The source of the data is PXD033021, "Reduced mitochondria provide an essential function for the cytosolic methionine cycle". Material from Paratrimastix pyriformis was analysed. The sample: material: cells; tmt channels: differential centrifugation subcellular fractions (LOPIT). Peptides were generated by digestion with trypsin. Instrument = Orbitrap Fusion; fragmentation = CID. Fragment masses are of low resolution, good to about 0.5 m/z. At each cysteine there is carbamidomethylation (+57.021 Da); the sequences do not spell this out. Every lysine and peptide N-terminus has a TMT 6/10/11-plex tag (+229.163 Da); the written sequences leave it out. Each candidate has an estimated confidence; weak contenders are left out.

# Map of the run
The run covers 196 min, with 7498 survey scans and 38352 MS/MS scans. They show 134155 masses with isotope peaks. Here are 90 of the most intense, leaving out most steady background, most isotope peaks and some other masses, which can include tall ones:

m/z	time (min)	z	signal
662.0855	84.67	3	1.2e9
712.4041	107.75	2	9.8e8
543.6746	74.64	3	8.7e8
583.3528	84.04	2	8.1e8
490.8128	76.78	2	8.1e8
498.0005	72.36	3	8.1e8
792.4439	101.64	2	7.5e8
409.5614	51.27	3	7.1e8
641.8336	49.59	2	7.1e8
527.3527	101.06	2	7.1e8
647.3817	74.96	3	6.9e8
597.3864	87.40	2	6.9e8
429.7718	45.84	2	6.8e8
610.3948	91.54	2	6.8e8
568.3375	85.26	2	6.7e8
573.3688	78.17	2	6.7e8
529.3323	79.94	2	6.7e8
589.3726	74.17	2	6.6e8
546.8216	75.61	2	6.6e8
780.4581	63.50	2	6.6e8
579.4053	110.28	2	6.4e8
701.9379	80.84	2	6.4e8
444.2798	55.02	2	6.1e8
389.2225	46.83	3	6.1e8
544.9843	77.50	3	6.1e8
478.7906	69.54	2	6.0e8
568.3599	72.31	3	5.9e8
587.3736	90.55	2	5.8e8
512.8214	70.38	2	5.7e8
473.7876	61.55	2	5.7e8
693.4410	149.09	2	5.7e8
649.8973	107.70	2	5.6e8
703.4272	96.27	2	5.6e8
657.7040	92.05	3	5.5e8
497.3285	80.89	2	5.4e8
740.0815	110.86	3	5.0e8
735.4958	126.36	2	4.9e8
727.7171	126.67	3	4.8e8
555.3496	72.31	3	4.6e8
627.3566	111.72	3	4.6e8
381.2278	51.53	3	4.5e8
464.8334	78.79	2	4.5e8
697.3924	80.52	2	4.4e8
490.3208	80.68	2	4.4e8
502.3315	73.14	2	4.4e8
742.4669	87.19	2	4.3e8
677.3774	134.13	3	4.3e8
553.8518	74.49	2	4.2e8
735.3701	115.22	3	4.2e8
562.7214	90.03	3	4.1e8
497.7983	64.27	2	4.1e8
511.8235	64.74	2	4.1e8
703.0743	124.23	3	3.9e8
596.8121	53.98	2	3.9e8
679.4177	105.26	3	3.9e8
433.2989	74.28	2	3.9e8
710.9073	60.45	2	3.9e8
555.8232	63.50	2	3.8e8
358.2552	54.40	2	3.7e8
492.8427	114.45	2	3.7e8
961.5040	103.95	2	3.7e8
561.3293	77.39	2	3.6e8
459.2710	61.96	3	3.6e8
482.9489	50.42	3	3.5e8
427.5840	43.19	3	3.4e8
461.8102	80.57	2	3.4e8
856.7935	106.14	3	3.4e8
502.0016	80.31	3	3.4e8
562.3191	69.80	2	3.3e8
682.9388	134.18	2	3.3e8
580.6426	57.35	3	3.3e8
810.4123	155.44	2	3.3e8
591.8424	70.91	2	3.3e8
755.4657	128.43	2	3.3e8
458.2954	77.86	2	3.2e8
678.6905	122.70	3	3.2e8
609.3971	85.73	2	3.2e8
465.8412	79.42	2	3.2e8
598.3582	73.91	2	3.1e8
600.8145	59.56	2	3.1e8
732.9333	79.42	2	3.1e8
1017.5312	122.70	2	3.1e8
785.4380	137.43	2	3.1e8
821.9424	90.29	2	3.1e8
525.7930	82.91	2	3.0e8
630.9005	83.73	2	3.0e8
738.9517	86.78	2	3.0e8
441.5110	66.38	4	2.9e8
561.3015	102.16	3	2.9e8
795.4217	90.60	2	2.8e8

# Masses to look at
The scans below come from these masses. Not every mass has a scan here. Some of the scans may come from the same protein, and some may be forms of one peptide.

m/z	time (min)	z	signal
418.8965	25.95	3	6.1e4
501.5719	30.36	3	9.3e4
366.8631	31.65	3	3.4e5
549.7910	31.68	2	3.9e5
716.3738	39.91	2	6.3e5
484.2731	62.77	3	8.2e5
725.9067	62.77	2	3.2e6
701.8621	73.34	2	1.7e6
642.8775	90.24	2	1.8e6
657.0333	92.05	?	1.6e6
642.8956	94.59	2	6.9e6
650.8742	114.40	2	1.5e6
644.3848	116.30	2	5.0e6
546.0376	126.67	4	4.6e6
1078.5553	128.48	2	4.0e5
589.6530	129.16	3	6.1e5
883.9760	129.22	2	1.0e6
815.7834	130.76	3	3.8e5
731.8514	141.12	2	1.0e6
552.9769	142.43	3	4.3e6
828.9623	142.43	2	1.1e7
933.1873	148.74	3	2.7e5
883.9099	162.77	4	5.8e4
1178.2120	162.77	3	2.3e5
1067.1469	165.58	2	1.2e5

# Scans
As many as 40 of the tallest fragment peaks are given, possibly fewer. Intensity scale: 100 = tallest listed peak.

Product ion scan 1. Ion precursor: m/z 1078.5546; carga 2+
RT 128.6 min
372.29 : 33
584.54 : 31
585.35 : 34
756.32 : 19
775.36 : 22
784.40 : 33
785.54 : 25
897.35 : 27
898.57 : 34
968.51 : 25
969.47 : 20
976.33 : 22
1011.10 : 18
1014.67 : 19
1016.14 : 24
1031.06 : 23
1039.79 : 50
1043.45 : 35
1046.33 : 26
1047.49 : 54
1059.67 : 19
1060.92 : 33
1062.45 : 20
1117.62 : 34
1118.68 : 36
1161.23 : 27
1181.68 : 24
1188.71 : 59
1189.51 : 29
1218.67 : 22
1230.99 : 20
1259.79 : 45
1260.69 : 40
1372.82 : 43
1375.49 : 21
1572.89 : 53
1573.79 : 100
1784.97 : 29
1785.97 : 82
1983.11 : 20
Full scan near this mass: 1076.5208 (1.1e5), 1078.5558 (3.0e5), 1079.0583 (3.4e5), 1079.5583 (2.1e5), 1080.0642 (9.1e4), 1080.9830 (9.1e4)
Best candidate: AAPDSLLAAAAAEEAEEAAR, very likely
From: Nucleolar complex-associated protein 3 (PAPYR_877, A0ABQ8UT17)
Annotation: b2 372.29 | b4 584.54 | y7 775.36 | b6 784.40 | b7 897.35 | b8 968.51 | b9 1039.79 | y10 1046.33 | y11 1117.62 | b11 1181.68 | y12 1188.71 | y12+i 1189.51 | y13 1259.79 | y13+i 1260.69 | y14 1372.82 | y16 1572.89 | y18 1784.97

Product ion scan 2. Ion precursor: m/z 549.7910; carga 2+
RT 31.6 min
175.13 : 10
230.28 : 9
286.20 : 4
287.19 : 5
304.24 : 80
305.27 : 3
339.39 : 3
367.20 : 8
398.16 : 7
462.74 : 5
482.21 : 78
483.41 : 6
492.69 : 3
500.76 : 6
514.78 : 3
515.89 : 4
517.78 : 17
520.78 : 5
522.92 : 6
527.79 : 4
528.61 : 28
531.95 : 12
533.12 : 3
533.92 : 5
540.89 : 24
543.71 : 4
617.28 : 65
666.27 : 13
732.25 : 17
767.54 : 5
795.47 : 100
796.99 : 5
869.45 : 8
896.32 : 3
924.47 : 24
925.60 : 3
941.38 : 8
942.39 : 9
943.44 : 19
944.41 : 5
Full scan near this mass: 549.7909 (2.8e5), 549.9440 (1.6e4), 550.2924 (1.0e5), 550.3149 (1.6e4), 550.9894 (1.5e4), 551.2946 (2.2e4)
Best candidate: HDALEER, very likely
From: Coiled-coil domain-containing protein (DUF2037) (PAPYR_3287, A0ABQ8UQC3)
Annotation: y1 175.13 | y2-H2O 286.20 | y2-NH3 287.19 | y2 304.24 | b1 367.20 | b6^2 462.74 | b2 482.21 | b2+i 483.41 | precursor-H2O^2 540.89 | y5 617.28 | b4 666.27 | y6 732.25 | b5 795.47 | b6 924.47 | b6+i 925.60

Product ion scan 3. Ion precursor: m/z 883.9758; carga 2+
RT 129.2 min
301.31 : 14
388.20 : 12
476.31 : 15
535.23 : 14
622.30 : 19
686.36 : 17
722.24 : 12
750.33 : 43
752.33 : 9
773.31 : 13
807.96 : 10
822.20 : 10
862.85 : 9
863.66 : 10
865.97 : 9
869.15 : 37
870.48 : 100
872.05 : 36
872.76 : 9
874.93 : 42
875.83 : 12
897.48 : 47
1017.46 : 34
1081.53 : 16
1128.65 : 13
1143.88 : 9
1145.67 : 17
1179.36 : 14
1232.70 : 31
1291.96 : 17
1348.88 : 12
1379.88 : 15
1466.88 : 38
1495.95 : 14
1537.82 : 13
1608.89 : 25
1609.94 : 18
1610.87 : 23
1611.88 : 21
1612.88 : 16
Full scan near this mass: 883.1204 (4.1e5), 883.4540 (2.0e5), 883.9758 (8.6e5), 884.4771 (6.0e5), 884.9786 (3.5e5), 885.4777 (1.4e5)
Best candidate: ASFSQFPSPIGFPR, near certain
From: Tip elongation aberrant protein 1 (PAPYR_7034, A0ABQ8UDT9)
Annotation: b1 301.31 | b2 388.20 | y4 476.31 | b3 535.23 | b4 622.30 | y6 686.36 | a5 722.24 | b5 750.33 | y7 773.31 | y8 870.48 | precursor-H2O^2 874.93 | b6 897.48 | y9 1017.46 | b8 1081.53 | y10-NH3 1128.65 | y10 1145.67 | y11 1232.70 | b10 1291.96 | b11 1348.88 | y12 1379.88 | y13 1466.88 | b12 1495.95

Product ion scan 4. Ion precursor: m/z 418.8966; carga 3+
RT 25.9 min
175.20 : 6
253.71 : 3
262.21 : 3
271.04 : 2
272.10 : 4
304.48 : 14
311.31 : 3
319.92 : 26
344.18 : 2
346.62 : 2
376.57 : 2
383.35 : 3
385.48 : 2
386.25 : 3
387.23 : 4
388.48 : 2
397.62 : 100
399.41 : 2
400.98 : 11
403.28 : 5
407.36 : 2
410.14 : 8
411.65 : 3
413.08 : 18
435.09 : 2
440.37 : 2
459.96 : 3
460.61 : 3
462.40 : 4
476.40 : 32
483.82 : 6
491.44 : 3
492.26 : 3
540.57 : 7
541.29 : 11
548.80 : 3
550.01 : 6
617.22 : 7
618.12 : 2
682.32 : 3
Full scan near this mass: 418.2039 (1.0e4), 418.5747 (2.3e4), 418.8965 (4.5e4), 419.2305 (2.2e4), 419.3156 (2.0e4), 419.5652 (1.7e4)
Compared with scan 2, this peptide measures about 156.10 Da heavier. Recurring here: scan 2's y1, y2 and y5.
Best candidate: RHDALEER, likely
From: Coiled-coil domain-containing protein (DUF2037) (PAPYR_3287, A0ABQ8UQC3), if the peptide is right
Annotation: y1 175.20 | y2 304.48 | b3^2 319.92 | b1 386.25 | precursor-H2O^3 413.08 | b6^2 476.40 | y5 617.22 | y5+i 618.12

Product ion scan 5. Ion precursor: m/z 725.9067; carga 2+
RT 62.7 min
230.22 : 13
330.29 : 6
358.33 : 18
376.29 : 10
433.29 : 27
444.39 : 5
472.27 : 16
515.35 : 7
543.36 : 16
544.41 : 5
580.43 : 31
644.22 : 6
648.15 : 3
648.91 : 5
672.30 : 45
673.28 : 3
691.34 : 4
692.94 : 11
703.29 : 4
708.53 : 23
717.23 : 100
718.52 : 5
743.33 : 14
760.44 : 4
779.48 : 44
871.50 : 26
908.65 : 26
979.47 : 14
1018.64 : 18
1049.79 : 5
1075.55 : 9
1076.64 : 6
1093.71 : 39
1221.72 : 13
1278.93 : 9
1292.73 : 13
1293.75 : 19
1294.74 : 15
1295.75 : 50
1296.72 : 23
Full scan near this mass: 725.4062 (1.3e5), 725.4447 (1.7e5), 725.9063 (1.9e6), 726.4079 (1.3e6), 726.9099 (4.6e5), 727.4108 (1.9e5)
Best candidate: QNAEAQFGK, near certain
From: Coiled-coil domain-containing protein (DUF2037) (PAPYR_3287, A0ABQ8UQC3)
Annotation: a1 330.29 | b1 358.33 | y1 376.29 | y2 433.29 | a2 444.39 | b2 472.27 | a3 515.35 | b3 543.36 | b3+i 544.41 | y3 580.43 | b4 672.30 | b4+i 673.28 | y4-NH3 691.34 | y4 708.53 | precursor-H2O^2 717.23 | b5 743.33 | y5 779.48 | b6 871.50 | y6 908.65 | y7 979.47 | b7 1018.64 | b8 1075.55 | y8 1093.71

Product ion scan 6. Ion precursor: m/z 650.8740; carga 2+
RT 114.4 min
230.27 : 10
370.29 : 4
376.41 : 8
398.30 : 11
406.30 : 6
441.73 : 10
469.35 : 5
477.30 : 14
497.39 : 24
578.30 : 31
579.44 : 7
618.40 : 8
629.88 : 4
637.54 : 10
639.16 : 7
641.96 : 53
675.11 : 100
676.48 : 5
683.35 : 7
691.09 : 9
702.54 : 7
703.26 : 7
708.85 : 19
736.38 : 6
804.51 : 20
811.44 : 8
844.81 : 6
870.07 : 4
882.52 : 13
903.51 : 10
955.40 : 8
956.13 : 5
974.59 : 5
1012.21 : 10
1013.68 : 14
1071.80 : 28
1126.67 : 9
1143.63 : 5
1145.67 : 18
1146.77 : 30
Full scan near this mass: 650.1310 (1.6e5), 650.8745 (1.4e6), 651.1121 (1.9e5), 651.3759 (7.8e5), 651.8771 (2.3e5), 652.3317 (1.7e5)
Best candidate: PAVWQAMLR, near certain
From: U3 small nucleolar RNA-associated protein 6 (PAPYR_1408, A0ABQ8USW3)
Annotation: a2 370.29 | b2 398.30 | a3 469.35 | b3 497.39 | y5 618.40 | precursor-H2O^2 641.96 | b4 683.35 | y6 804.51 | b5 811.44 | b6 882.52 | y7 903.51 | y8 974.59 | b7 1013.68 | b8 1126.67

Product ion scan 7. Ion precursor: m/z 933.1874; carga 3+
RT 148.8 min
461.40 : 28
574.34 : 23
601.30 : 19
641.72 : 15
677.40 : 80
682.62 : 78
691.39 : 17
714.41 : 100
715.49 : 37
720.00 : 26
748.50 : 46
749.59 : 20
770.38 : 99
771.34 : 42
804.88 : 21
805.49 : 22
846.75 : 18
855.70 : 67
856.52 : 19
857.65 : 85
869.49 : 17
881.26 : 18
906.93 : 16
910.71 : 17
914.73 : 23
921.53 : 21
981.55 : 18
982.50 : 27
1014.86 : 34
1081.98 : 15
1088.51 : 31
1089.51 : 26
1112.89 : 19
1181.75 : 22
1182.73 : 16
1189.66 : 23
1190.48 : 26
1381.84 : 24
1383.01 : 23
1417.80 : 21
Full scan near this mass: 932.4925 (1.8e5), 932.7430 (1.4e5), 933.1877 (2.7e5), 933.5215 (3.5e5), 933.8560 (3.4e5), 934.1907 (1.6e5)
Best candidate: GSNLLPGITVTVGGLTCASPVLNTAR, very likely
From: Light-harvesting LHII (PAPYR_9303, A0ABQ8UCE8)
Annotation: y4 461.40 | y5 574.34 | b4 601.30 | b12^2 691.39 | b5 714.41 | b5+i 715.49 | b13^2 720.00 | b14^2 748.50 | y7 770.38 | y7+i 771.34 | b15^2 804.88 | b16-H2O^2 846.75 | b16^2 855.70 | y8 857.65 | b8 981.55 | b19^2 1014.86 | y10 1088.51 | y10+i 1089.51 | b21^2 1112.89 | b10 1181.75 | b10+i 1182.73 | y11 1189.66 | b12 1381.84 | b12+i 1383.01

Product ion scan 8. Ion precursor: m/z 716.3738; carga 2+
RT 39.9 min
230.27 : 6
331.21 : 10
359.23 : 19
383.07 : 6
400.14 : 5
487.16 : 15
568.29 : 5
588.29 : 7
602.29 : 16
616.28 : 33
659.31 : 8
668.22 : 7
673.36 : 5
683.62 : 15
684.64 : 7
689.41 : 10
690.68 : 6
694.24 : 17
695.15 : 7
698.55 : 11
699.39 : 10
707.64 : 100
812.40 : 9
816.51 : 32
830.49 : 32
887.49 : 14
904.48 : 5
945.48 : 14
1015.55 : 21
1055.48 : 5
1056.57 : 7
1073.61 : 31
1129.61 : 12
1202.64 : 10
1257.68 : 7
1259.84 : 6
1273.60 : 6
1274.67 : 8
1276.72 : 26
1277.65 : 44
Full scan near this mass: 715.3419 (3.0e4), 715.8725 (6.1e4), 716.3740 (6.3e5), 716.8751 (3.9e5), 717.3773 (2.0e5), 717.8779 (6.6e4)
Best candidate: EQETLGQNQR, near certain
From: Nucleolar complex-associated protein 3 (PAPYR_877, A0ABQ8UT17)
Annotation: a1 331.21 | b1 359.23 | b2 487.16 | a3 588.29 | y5 602.29 | b3 616.28 | a4 689.41 | precursor-H2O^2 707.64 | b5-H2O 812.40 | y7 816.51 | b5 830.49 | b6 887.49 | y8 945.48 | b7 1015.55 | y9-H2O 1055.48 | y9-NH3 1056.57 | y9 1073.61 | b8 1129.61 | b9 1257.68

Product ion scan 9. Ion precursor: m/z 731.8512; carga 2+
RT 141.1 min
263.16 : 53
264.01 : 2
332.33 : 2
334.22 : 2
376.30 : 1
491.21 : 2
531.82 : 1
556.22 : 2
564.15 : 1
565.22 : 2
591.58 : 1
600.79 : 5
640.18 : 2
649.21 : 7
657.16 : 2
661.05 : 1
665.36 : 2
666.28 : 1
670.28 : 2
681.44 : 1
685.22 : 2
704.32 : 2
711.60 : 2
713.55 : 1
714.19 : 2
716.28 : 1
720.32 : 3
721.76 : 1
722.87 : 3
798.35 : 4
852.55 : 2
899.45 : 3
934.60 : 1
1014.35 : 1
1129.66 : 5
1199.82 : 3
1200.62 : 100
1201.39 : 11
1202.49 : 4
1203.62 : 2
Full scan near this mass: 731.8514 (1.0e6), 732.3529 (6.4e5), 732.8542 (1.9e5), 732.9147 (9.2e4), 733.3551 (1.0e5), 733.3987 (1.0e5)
Best candidate: YYELTDDAPF, near certain
From: Coronin (PAPYR_8225, A0ABQ8UB24)
Annotation: y2 263.16 | a3 657.16 | precursor-H2O^2 722.87 | b4 798.35 | b5 899.45 | b7 1129.66 | b8 1200.62

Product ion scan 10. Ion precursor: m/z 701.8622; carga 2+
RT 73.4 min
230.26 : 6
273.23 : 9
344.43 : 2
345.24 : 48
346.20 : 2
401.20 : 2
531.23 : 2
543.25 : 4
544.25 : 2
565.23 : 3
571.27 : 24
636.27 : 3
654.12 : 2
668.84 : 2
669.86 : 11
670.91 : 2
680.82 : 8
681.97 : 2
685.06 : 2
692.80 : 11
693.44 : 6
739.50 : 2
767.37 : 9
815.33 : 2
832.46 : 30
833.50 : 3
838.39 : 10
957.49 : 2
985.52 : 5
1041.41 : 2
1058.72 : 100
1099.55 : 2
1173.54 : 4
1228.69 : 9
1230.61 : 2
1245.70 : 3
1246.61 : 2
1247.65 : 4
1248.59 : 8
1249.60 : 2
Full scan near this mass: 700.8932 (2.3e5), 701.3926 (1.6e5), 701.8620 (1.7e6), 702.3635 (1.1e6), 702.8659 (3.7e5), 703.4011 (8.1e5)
Best candidate: DPEPVAFNER, near certain
From: U3 small nucleolar RNA-associated protein 6 (PAPYR_1408, A0ABQ8USW3)
Annotation: b1 345.24 | y3-NH3 401.20 | a3 543.25 | y4 565.23 | b3 571.27 | y5 636.27 | precursor-H2O^2 692.80 | b5 767.37 | y7-NH3 815.33 | y7 832.46 | y7+i 833.50 | b6 838.39 | b7 985.52 | y9-NH3 1041.41 | y9 1058.72 | b8 1099.55 | b9 1228.69

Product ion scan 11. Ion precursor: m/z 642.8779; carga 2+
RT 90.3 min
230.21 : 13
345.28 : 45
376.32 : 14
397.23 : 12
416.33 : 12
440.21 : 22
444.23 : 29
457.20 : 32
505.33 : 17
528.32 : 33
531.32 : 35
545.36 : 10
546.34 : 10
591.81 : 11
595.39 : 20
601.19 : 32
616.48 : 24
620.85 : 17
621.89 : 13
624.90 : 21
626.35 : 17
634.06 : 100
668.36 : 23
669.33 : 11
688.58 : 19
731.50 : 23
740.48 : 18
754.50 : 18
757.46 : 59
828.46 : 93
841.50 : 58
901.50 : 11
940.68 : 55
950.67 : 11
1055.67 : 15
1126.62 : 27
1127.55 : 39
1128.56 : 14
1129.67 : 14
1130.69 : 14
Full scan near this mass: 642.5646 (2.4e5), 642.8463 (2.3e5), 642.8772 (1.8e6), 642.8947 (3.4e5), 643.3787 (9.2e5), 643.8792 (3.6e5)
Best candidate: DVSLLAPAGGR, near certain
From: Light-harvesting LHII (PAPYR_9303, A0ABQ8UCE8)
Annotation: b1 345.28 | a2 416.33 | y5-NH3 440.21 | b2 444.23 | y5 457.20 | y6 528.32 | b3 531.32 | a4 616.48 | b4-H2O 626.35 | precursor-H2O^2 634.06 | y8 754.50 | b5 757.46 | b6 828.46 | y9 841.50 | y10 940.68

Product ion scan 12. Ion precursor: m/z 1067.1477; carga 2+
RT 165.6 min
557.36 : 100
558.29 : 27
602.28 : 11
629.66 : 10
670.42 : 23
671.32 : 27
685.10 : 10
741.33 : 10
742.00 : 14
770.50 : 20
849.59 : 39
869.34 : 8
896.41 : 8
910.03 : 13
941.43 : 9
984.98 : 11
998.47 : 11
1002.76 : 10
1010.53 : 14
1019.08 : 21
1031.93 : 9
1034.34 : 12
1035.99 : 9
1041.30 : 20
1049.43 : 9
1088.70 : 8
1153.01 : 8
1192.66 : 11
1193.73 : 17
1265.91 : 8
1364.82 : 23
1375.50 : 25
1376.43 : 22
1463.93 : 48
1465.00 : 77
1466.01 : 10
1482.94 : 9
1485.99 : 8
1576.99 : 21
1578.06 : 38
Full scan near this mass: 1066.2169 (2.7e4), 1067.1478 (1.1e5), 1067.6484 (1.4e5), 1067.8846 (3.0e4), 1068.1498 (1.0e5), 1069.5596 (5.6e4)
Best candidate: VLDIPSSPLLVPALGGLSR, likely
From: Nucleolar complex-associated protein 3 (PAPYR_877, A0ABQ8UT17), if the peptide is right
Annotation: b3 557.36 | b3+i 558.29 | y6 602.28 | b4 670.42 | y8 770.50 | y9 869.34 | b7 941.43 | a8 1010.53 | y12 1192.66 | y15 1463.93 | y16 1576.99

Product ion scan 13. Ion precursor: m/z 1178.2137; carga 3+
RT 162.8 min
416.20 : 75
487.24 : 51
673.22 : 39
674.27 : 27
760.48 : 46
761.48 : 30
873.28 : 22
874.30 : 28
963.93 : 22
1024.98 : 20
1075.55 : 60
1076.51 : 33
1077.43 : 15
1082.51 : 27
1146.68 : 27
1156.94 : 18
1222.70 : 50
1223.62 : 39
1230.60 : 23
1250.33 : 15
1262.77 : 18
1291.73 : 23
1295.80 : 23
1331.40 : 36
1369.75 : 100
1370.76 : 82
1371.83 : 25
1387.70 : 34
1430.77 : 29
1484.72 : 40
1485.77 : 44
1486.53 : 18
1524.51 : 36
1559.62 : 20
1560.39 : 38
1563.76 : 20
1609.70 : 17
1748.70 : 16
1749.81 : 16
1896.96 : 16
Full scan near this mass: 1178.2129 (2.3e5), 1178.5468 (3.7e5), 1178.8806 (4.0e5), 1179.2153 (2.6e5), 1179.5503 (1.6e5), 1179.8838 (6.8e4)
Best candidate: GADTTSEALFFDPETLCWSCAALSGEAPSGR, very likely
From: Tip elongation aberrant protein 1 (PAPYR_7034, A0ABQ8UDT9)
Annotation: y4 416.20 | y5 487.24 | y7 673.22 | y8 760.48 | y9 or b7-H2O 873.28 | y19^2 1024.98 | b9 1075.55 | b9+i 1076.51 | y20^2 1082.51 | b10 1222.70 | b10+i 1223.62 | y13 1262.77 | b11 1369.75 | b11+i 1370.76 | b24^2 1430.77 | b12 1484.72 | b12+i 1485.77 | b27^2 1559.62 | b13-H2O 1563.76 | a16 1896.96

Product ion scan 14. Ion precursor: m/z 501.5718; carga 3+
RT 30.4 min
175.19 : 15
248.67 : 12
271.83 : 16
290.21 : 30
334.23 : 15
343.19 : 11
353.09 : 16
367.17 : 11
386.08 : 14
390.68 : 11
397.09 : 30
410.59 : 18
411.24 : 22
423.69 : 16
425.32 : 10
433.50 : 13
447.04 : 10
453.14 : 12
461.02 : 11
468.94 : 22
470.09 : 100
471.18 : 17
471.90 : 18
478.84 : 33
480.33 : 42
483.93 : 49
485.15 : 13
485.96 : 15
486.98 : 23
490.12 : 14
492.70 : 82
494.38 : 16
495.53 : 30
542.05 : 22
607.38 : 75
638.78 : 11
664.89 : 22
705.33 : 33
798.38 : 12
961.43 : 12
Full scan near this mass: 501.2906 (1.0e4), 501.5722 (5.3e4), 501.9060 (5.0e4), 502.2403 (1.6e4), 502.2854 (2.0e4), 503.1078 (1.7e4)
Best candidate: HACSIYHDDR, near certain
From: Uncharacterized protein (PAPYR_9311, A0ABQ8U8N2)
Annotation: y1 175.19 | y4^2 271.83 | y2 290.21 | b4^2 343.19 | y5^2 353.09 | b1 or b7^3 367.17 | y7^2 453.14 | y4 542.05 | b8^2 607.38 | b9^2 664.89 | y5 705.33 | b5 798.38 | b6 961.43

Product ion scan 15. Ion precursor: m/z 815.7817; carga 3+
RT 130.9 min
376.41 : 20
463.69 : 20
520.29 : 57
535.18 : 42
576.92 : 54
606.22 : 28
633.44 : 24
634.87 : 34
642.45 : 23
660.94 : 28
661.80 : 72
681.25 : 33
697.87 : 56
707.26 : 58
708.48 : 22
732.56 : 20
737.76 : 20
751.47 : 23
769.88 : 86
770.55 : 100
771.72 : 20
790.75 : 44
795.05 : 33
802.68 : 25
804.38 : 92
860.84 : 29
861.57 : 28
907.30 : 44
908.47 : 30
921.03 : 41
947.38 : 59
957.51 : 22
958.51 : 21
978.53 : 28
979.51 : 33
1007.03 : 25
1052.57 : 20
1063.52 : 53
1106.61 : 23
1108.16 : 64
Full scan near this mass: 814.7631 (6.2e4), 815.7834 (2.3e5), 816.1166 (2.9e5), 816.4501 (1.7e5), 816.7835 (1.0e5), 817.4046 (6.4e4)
Best candidate: VTLVSNNPLTAQASITATMAGR, very likely
From: Light-harvesting LHII (PAPYR_9303, A0ABQ8UCE8)
Annotation: y5 535.18 | y6 606.22 | b4 642.45 | y7 707.26 | b13^2 769.88 | b14-H2O^2 804.38 | b15-H2O^2 860.84 | y9 907.30 | y9+i 908.47 | b7 957.51 | y10 978.53 | b18^2 1007.03 | y11 1106.61

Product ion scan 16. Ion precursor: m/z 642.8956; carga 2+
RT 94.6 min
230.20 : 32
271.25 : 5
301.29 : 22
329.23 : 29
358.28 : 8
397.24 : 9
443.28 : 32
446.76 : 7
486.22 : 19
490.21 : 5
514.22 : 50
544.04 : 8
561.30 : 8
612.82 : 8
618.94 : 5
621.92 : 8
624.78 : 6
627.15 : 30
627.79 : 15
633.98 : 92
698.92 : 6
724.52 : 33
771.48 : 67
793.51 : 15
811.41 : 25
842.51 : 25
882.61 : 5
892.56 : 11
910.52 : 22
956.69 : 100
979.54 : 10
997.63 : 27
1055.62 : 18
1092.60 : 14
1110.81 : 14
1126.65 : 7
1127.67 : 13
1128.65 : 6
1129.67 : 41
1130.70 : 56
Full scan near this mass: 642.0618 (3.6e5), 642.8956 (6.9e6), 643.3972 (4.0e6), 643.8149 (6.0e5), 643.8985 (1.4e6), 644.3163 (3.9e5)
Best candidate: VNAPLSVSLR, near certain
From: U3 small nucleolar RNA-associated protein 6 (PAPYR_1408, A0ABQ8USW3)
Annotation: y2-NH3 271.25 | a1 301.29 | b1 329.23 | y3-NH3 358.28 | b2 443.28 | a3 486.22 | b3 514.22 | y5 561.30 | precursor-H2O^2 633.98 | b5 724.52 | y7 771.48 | b6-H2O 793.51 | b6 811.41 | y8 842.51 | a7 882.61 | b7-H2O 892.56 | b7 910.52 | y9 956.69 | b8-H2O 979.54 | b8 997.63 | b9-H2O 1092.60 | b9 1110.81

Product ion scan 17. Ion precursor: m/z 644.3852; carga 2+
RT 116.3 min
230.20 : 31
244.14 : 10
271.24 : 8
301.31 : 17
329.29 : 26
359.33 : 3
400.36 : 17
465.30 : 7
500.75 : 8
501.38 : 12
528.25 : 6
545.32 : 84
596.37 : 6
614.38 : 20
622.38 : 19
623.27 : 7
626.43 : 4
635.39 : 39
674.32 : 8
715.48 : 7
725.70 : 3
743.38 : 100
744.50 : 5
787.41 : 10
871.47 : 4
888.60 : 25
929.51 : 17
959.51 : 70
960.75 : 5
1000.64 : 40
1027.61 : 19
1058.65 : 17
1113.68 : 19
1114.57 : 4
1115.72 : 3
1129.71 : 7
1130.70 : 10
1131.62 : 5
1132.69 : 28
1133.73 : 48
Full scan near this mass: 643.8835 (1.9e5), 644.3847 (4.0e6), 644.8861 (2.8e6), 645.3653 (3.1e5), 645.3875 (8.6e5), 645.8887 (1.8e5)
Best candidate: VATIEWALR, near certain
From: U3 small nucleolar RNA-associated protein 6 (PAPYR_1408, A0ABQ8USW3)
Annotation: y2-NH3 271.24 | a1 301.31 | b1 329.29 | y3 359.33 | b2 400.36 | b3 501.38 | y4-NH3 528.25 | y4 545.32 | b4-H2O 596.37 | b4 614.38 | precursor-H2O^2 635.39 | y5 674.32 | a5 715.48 | b5 743.38 | b5+i 744.50 | y6 787.41 | y7-NH3 871.47 | y7 888.60 | b6 929.51 | y8 959.51 | b7 1000.64 | b8 1113.68 | b8+i 1114.57

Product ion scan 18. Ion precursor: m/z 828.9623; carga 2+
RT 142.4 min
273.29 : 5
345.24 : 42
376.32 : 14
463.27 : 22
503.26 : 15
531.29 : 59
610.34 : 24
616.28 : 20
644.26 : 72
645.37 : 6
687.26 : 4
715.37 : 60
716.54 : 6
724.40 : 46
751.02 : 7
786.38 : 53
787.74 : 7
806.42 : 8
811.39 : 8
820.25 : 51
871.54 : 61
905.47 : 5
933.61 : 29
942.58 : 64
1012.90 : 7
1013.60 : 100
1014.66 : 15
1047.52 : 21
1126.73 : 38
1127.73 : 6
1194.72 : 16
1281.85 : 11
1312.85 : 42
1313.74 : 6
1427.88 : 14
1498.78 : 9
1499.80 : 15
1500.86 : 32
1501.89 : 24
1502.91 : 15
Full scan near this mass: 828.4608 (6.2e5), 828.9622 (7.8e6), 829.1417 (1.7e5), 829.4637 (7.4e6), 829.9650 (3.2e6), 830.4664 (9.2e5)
Best candidate: DWIAAFNFSK, near certain
From: Coronin (PAPYR_8225, A0ABQ8UB24)
Annotation: b1 345.24 | y1 376.32 | y2 463.27 | a2 503.26 | b2 531.29 | y3 610.34 | a3 616.28 | b3 644.26 | b3+i 645.37 | a4 687.26 | b4 715.37 | b4+i 716.54 | y4 724.40 | b5 786.38 | precursor-H2O^2 820.25 | y5 871.54 | a6 905.47 | b6 933.61 | y6 942.58 | y7 1013.60 | y7+i 1014.66 | b7 1047.52 | y8 1126.73 | y8+i 1127.73 | b8 1194.72 | b9 1281.85 | y9 1312.85 | y9+i 1313.74

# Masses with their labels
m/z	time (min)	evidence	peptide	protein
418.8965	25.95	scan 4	RHDALEER (uncertain)	Coiled-coil domain-containing protein (DUF2037) (A0ABQ8UQC3), if the peptide is right
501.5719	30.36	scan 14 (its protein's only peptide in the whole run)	HACSIYHDDR	Uncharacterized protein (A0ABQ8U8N2) (rests on one peptide)
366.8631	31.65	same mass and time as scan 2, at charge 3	HDALEER	Coiled-coil domain-containing protein (DUF2037) (A0ABQ8UQC3)
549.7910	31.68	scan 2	HDALEER	Coiled-coil domain-containing protein (DUF2037) (A0ABQ8UQC3)
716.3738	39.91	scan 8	EQETLGQNQR	Nucleolar complex-associated protein 3 (A0ABQ8UT17)
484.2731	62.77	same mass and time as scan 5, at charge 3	QNAEAQFGK	Coiled-coil domain-containing protein (DUF2037) (A0ABQ8UQC3)
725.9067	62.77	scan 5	QNAEAQFGK	Coiled-coil domain-containing protein (DUF2037) (A0ABQ8UQC3)
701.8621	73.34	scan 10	DPEPVAFNER	U3 small nucleolar RNA-associated protein 6 (A0ABQ8USW3)
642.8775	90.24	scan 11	DVSLLAPAGGR	Light-harvesting LHII (A0ABQ8UCE8)
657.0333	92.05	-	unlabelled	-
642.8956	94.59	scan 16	VNAPLSVSLR	U3 small nucleolar RNA-associated protein 6 (A0ABQ8USW3)
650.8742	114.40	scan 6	PAVWQAMLR	U3 small nucleolar RNA-associated protein 6 (A0ABQ8USW3)
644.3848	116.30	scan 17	VATIEWALR	U3 small nucleolar RNA-associated protein 6 (A0ABQ8USW3)
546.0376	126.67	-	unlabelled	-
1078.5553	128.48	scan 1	AAPDSLLAAAAAEEAEEAAR	Nucleolar complex-associated protein 3 (A0ABQ8UT17)
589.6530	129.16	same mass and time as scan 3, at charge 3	ASFSQFPSPIGFPR	Tip elongation aberrant protein 1 (A0ABQ8UDT9)
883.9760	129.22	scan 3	ASFSQFPSPIGFPR	Tip elongation aberrant protein 1 (A0ABQ8UDT9)
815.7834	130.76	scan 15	VTLVSNNPLTAQASITATMAGR	Light-harvesting LHII (A0ABQ8UCE8)
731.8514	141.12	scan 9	YYELTDDAPF	Coronin (A0ABQ8UB24)
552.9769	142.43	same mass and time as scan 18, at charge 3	DWIAAFNFSK	Coronin (A0ABQ8UB24)
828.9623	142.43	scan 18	DWIAAFNFSK	Coronin (A0ABQ8UB24)
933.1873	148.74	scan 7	GSNLLPGITVTVGGLTCASPVLNTAR	Light-harvesting LHII (A0ABQ8UCE8)
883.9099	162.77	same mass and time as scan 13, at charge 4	GADTTSEALFFDPETLCWSCAALSGEAPSGR	Tip elongation aberrant protein 1 (A0ABQ8UDT9)
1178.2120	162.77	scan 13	GADTTSEALFFDPETLCWSCAALSGEAPSGR	Tip elongation aberrant protein 1 (A0ABQ8UDT9)
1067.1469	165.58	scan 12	VLDIPSSPLLVPALGGLSR (uncertain)	Nucleolar complex-associated protein 3 (A0ABQ8UT17), if the peptide is right

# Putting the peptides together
- Scans 1 and 8: 2 peptides of Nucleolar complex-associated protein 3 (PAPYR_877, A0ABQ8UT17). These scans cover residues 659-678 and 692-701 of its 791 residues. Scan 12 may belong here too.
- Scans 2 and 5: 2 peptides of Coiled-coil domain-containing protein (DUF2037) (PAPYR_3287, A0ABQ8UQC3). These scans cover residues 168-176 and 636-642 of its 768 residues. Scan 4 may belong here too.
- Scans 3 and 13: 2 peptides of Tip elongation aberrant protein 1 (PAPYR_7034, A0ABQ8UDT9). These scans cover residues 5-18 and 143-173 of its 478 residues.
- Scans 6, 10, 16 and 17: 4 peptides of U3 small nucleolar RNA-associated protein 6 (PAPYR_1408, A0ABQ8USW3). These scans cover residues 293-302, 400-408 and 689-707 of its 1000 residues.
- Scans 7, 11 and 15: 3 peptides of Light-harvesting LHII (PAPYR_9303, A0ABQ8UCE8). These scans cover residues 1131-1163 and 1703-1728 of its 2155 residues.
- Scans 9 and 18: 2 peptides of Coronin (PAPYR_8225, A0ABQ8UB24). These scans cover residues 274-283 and 336-345 of its 513 residues.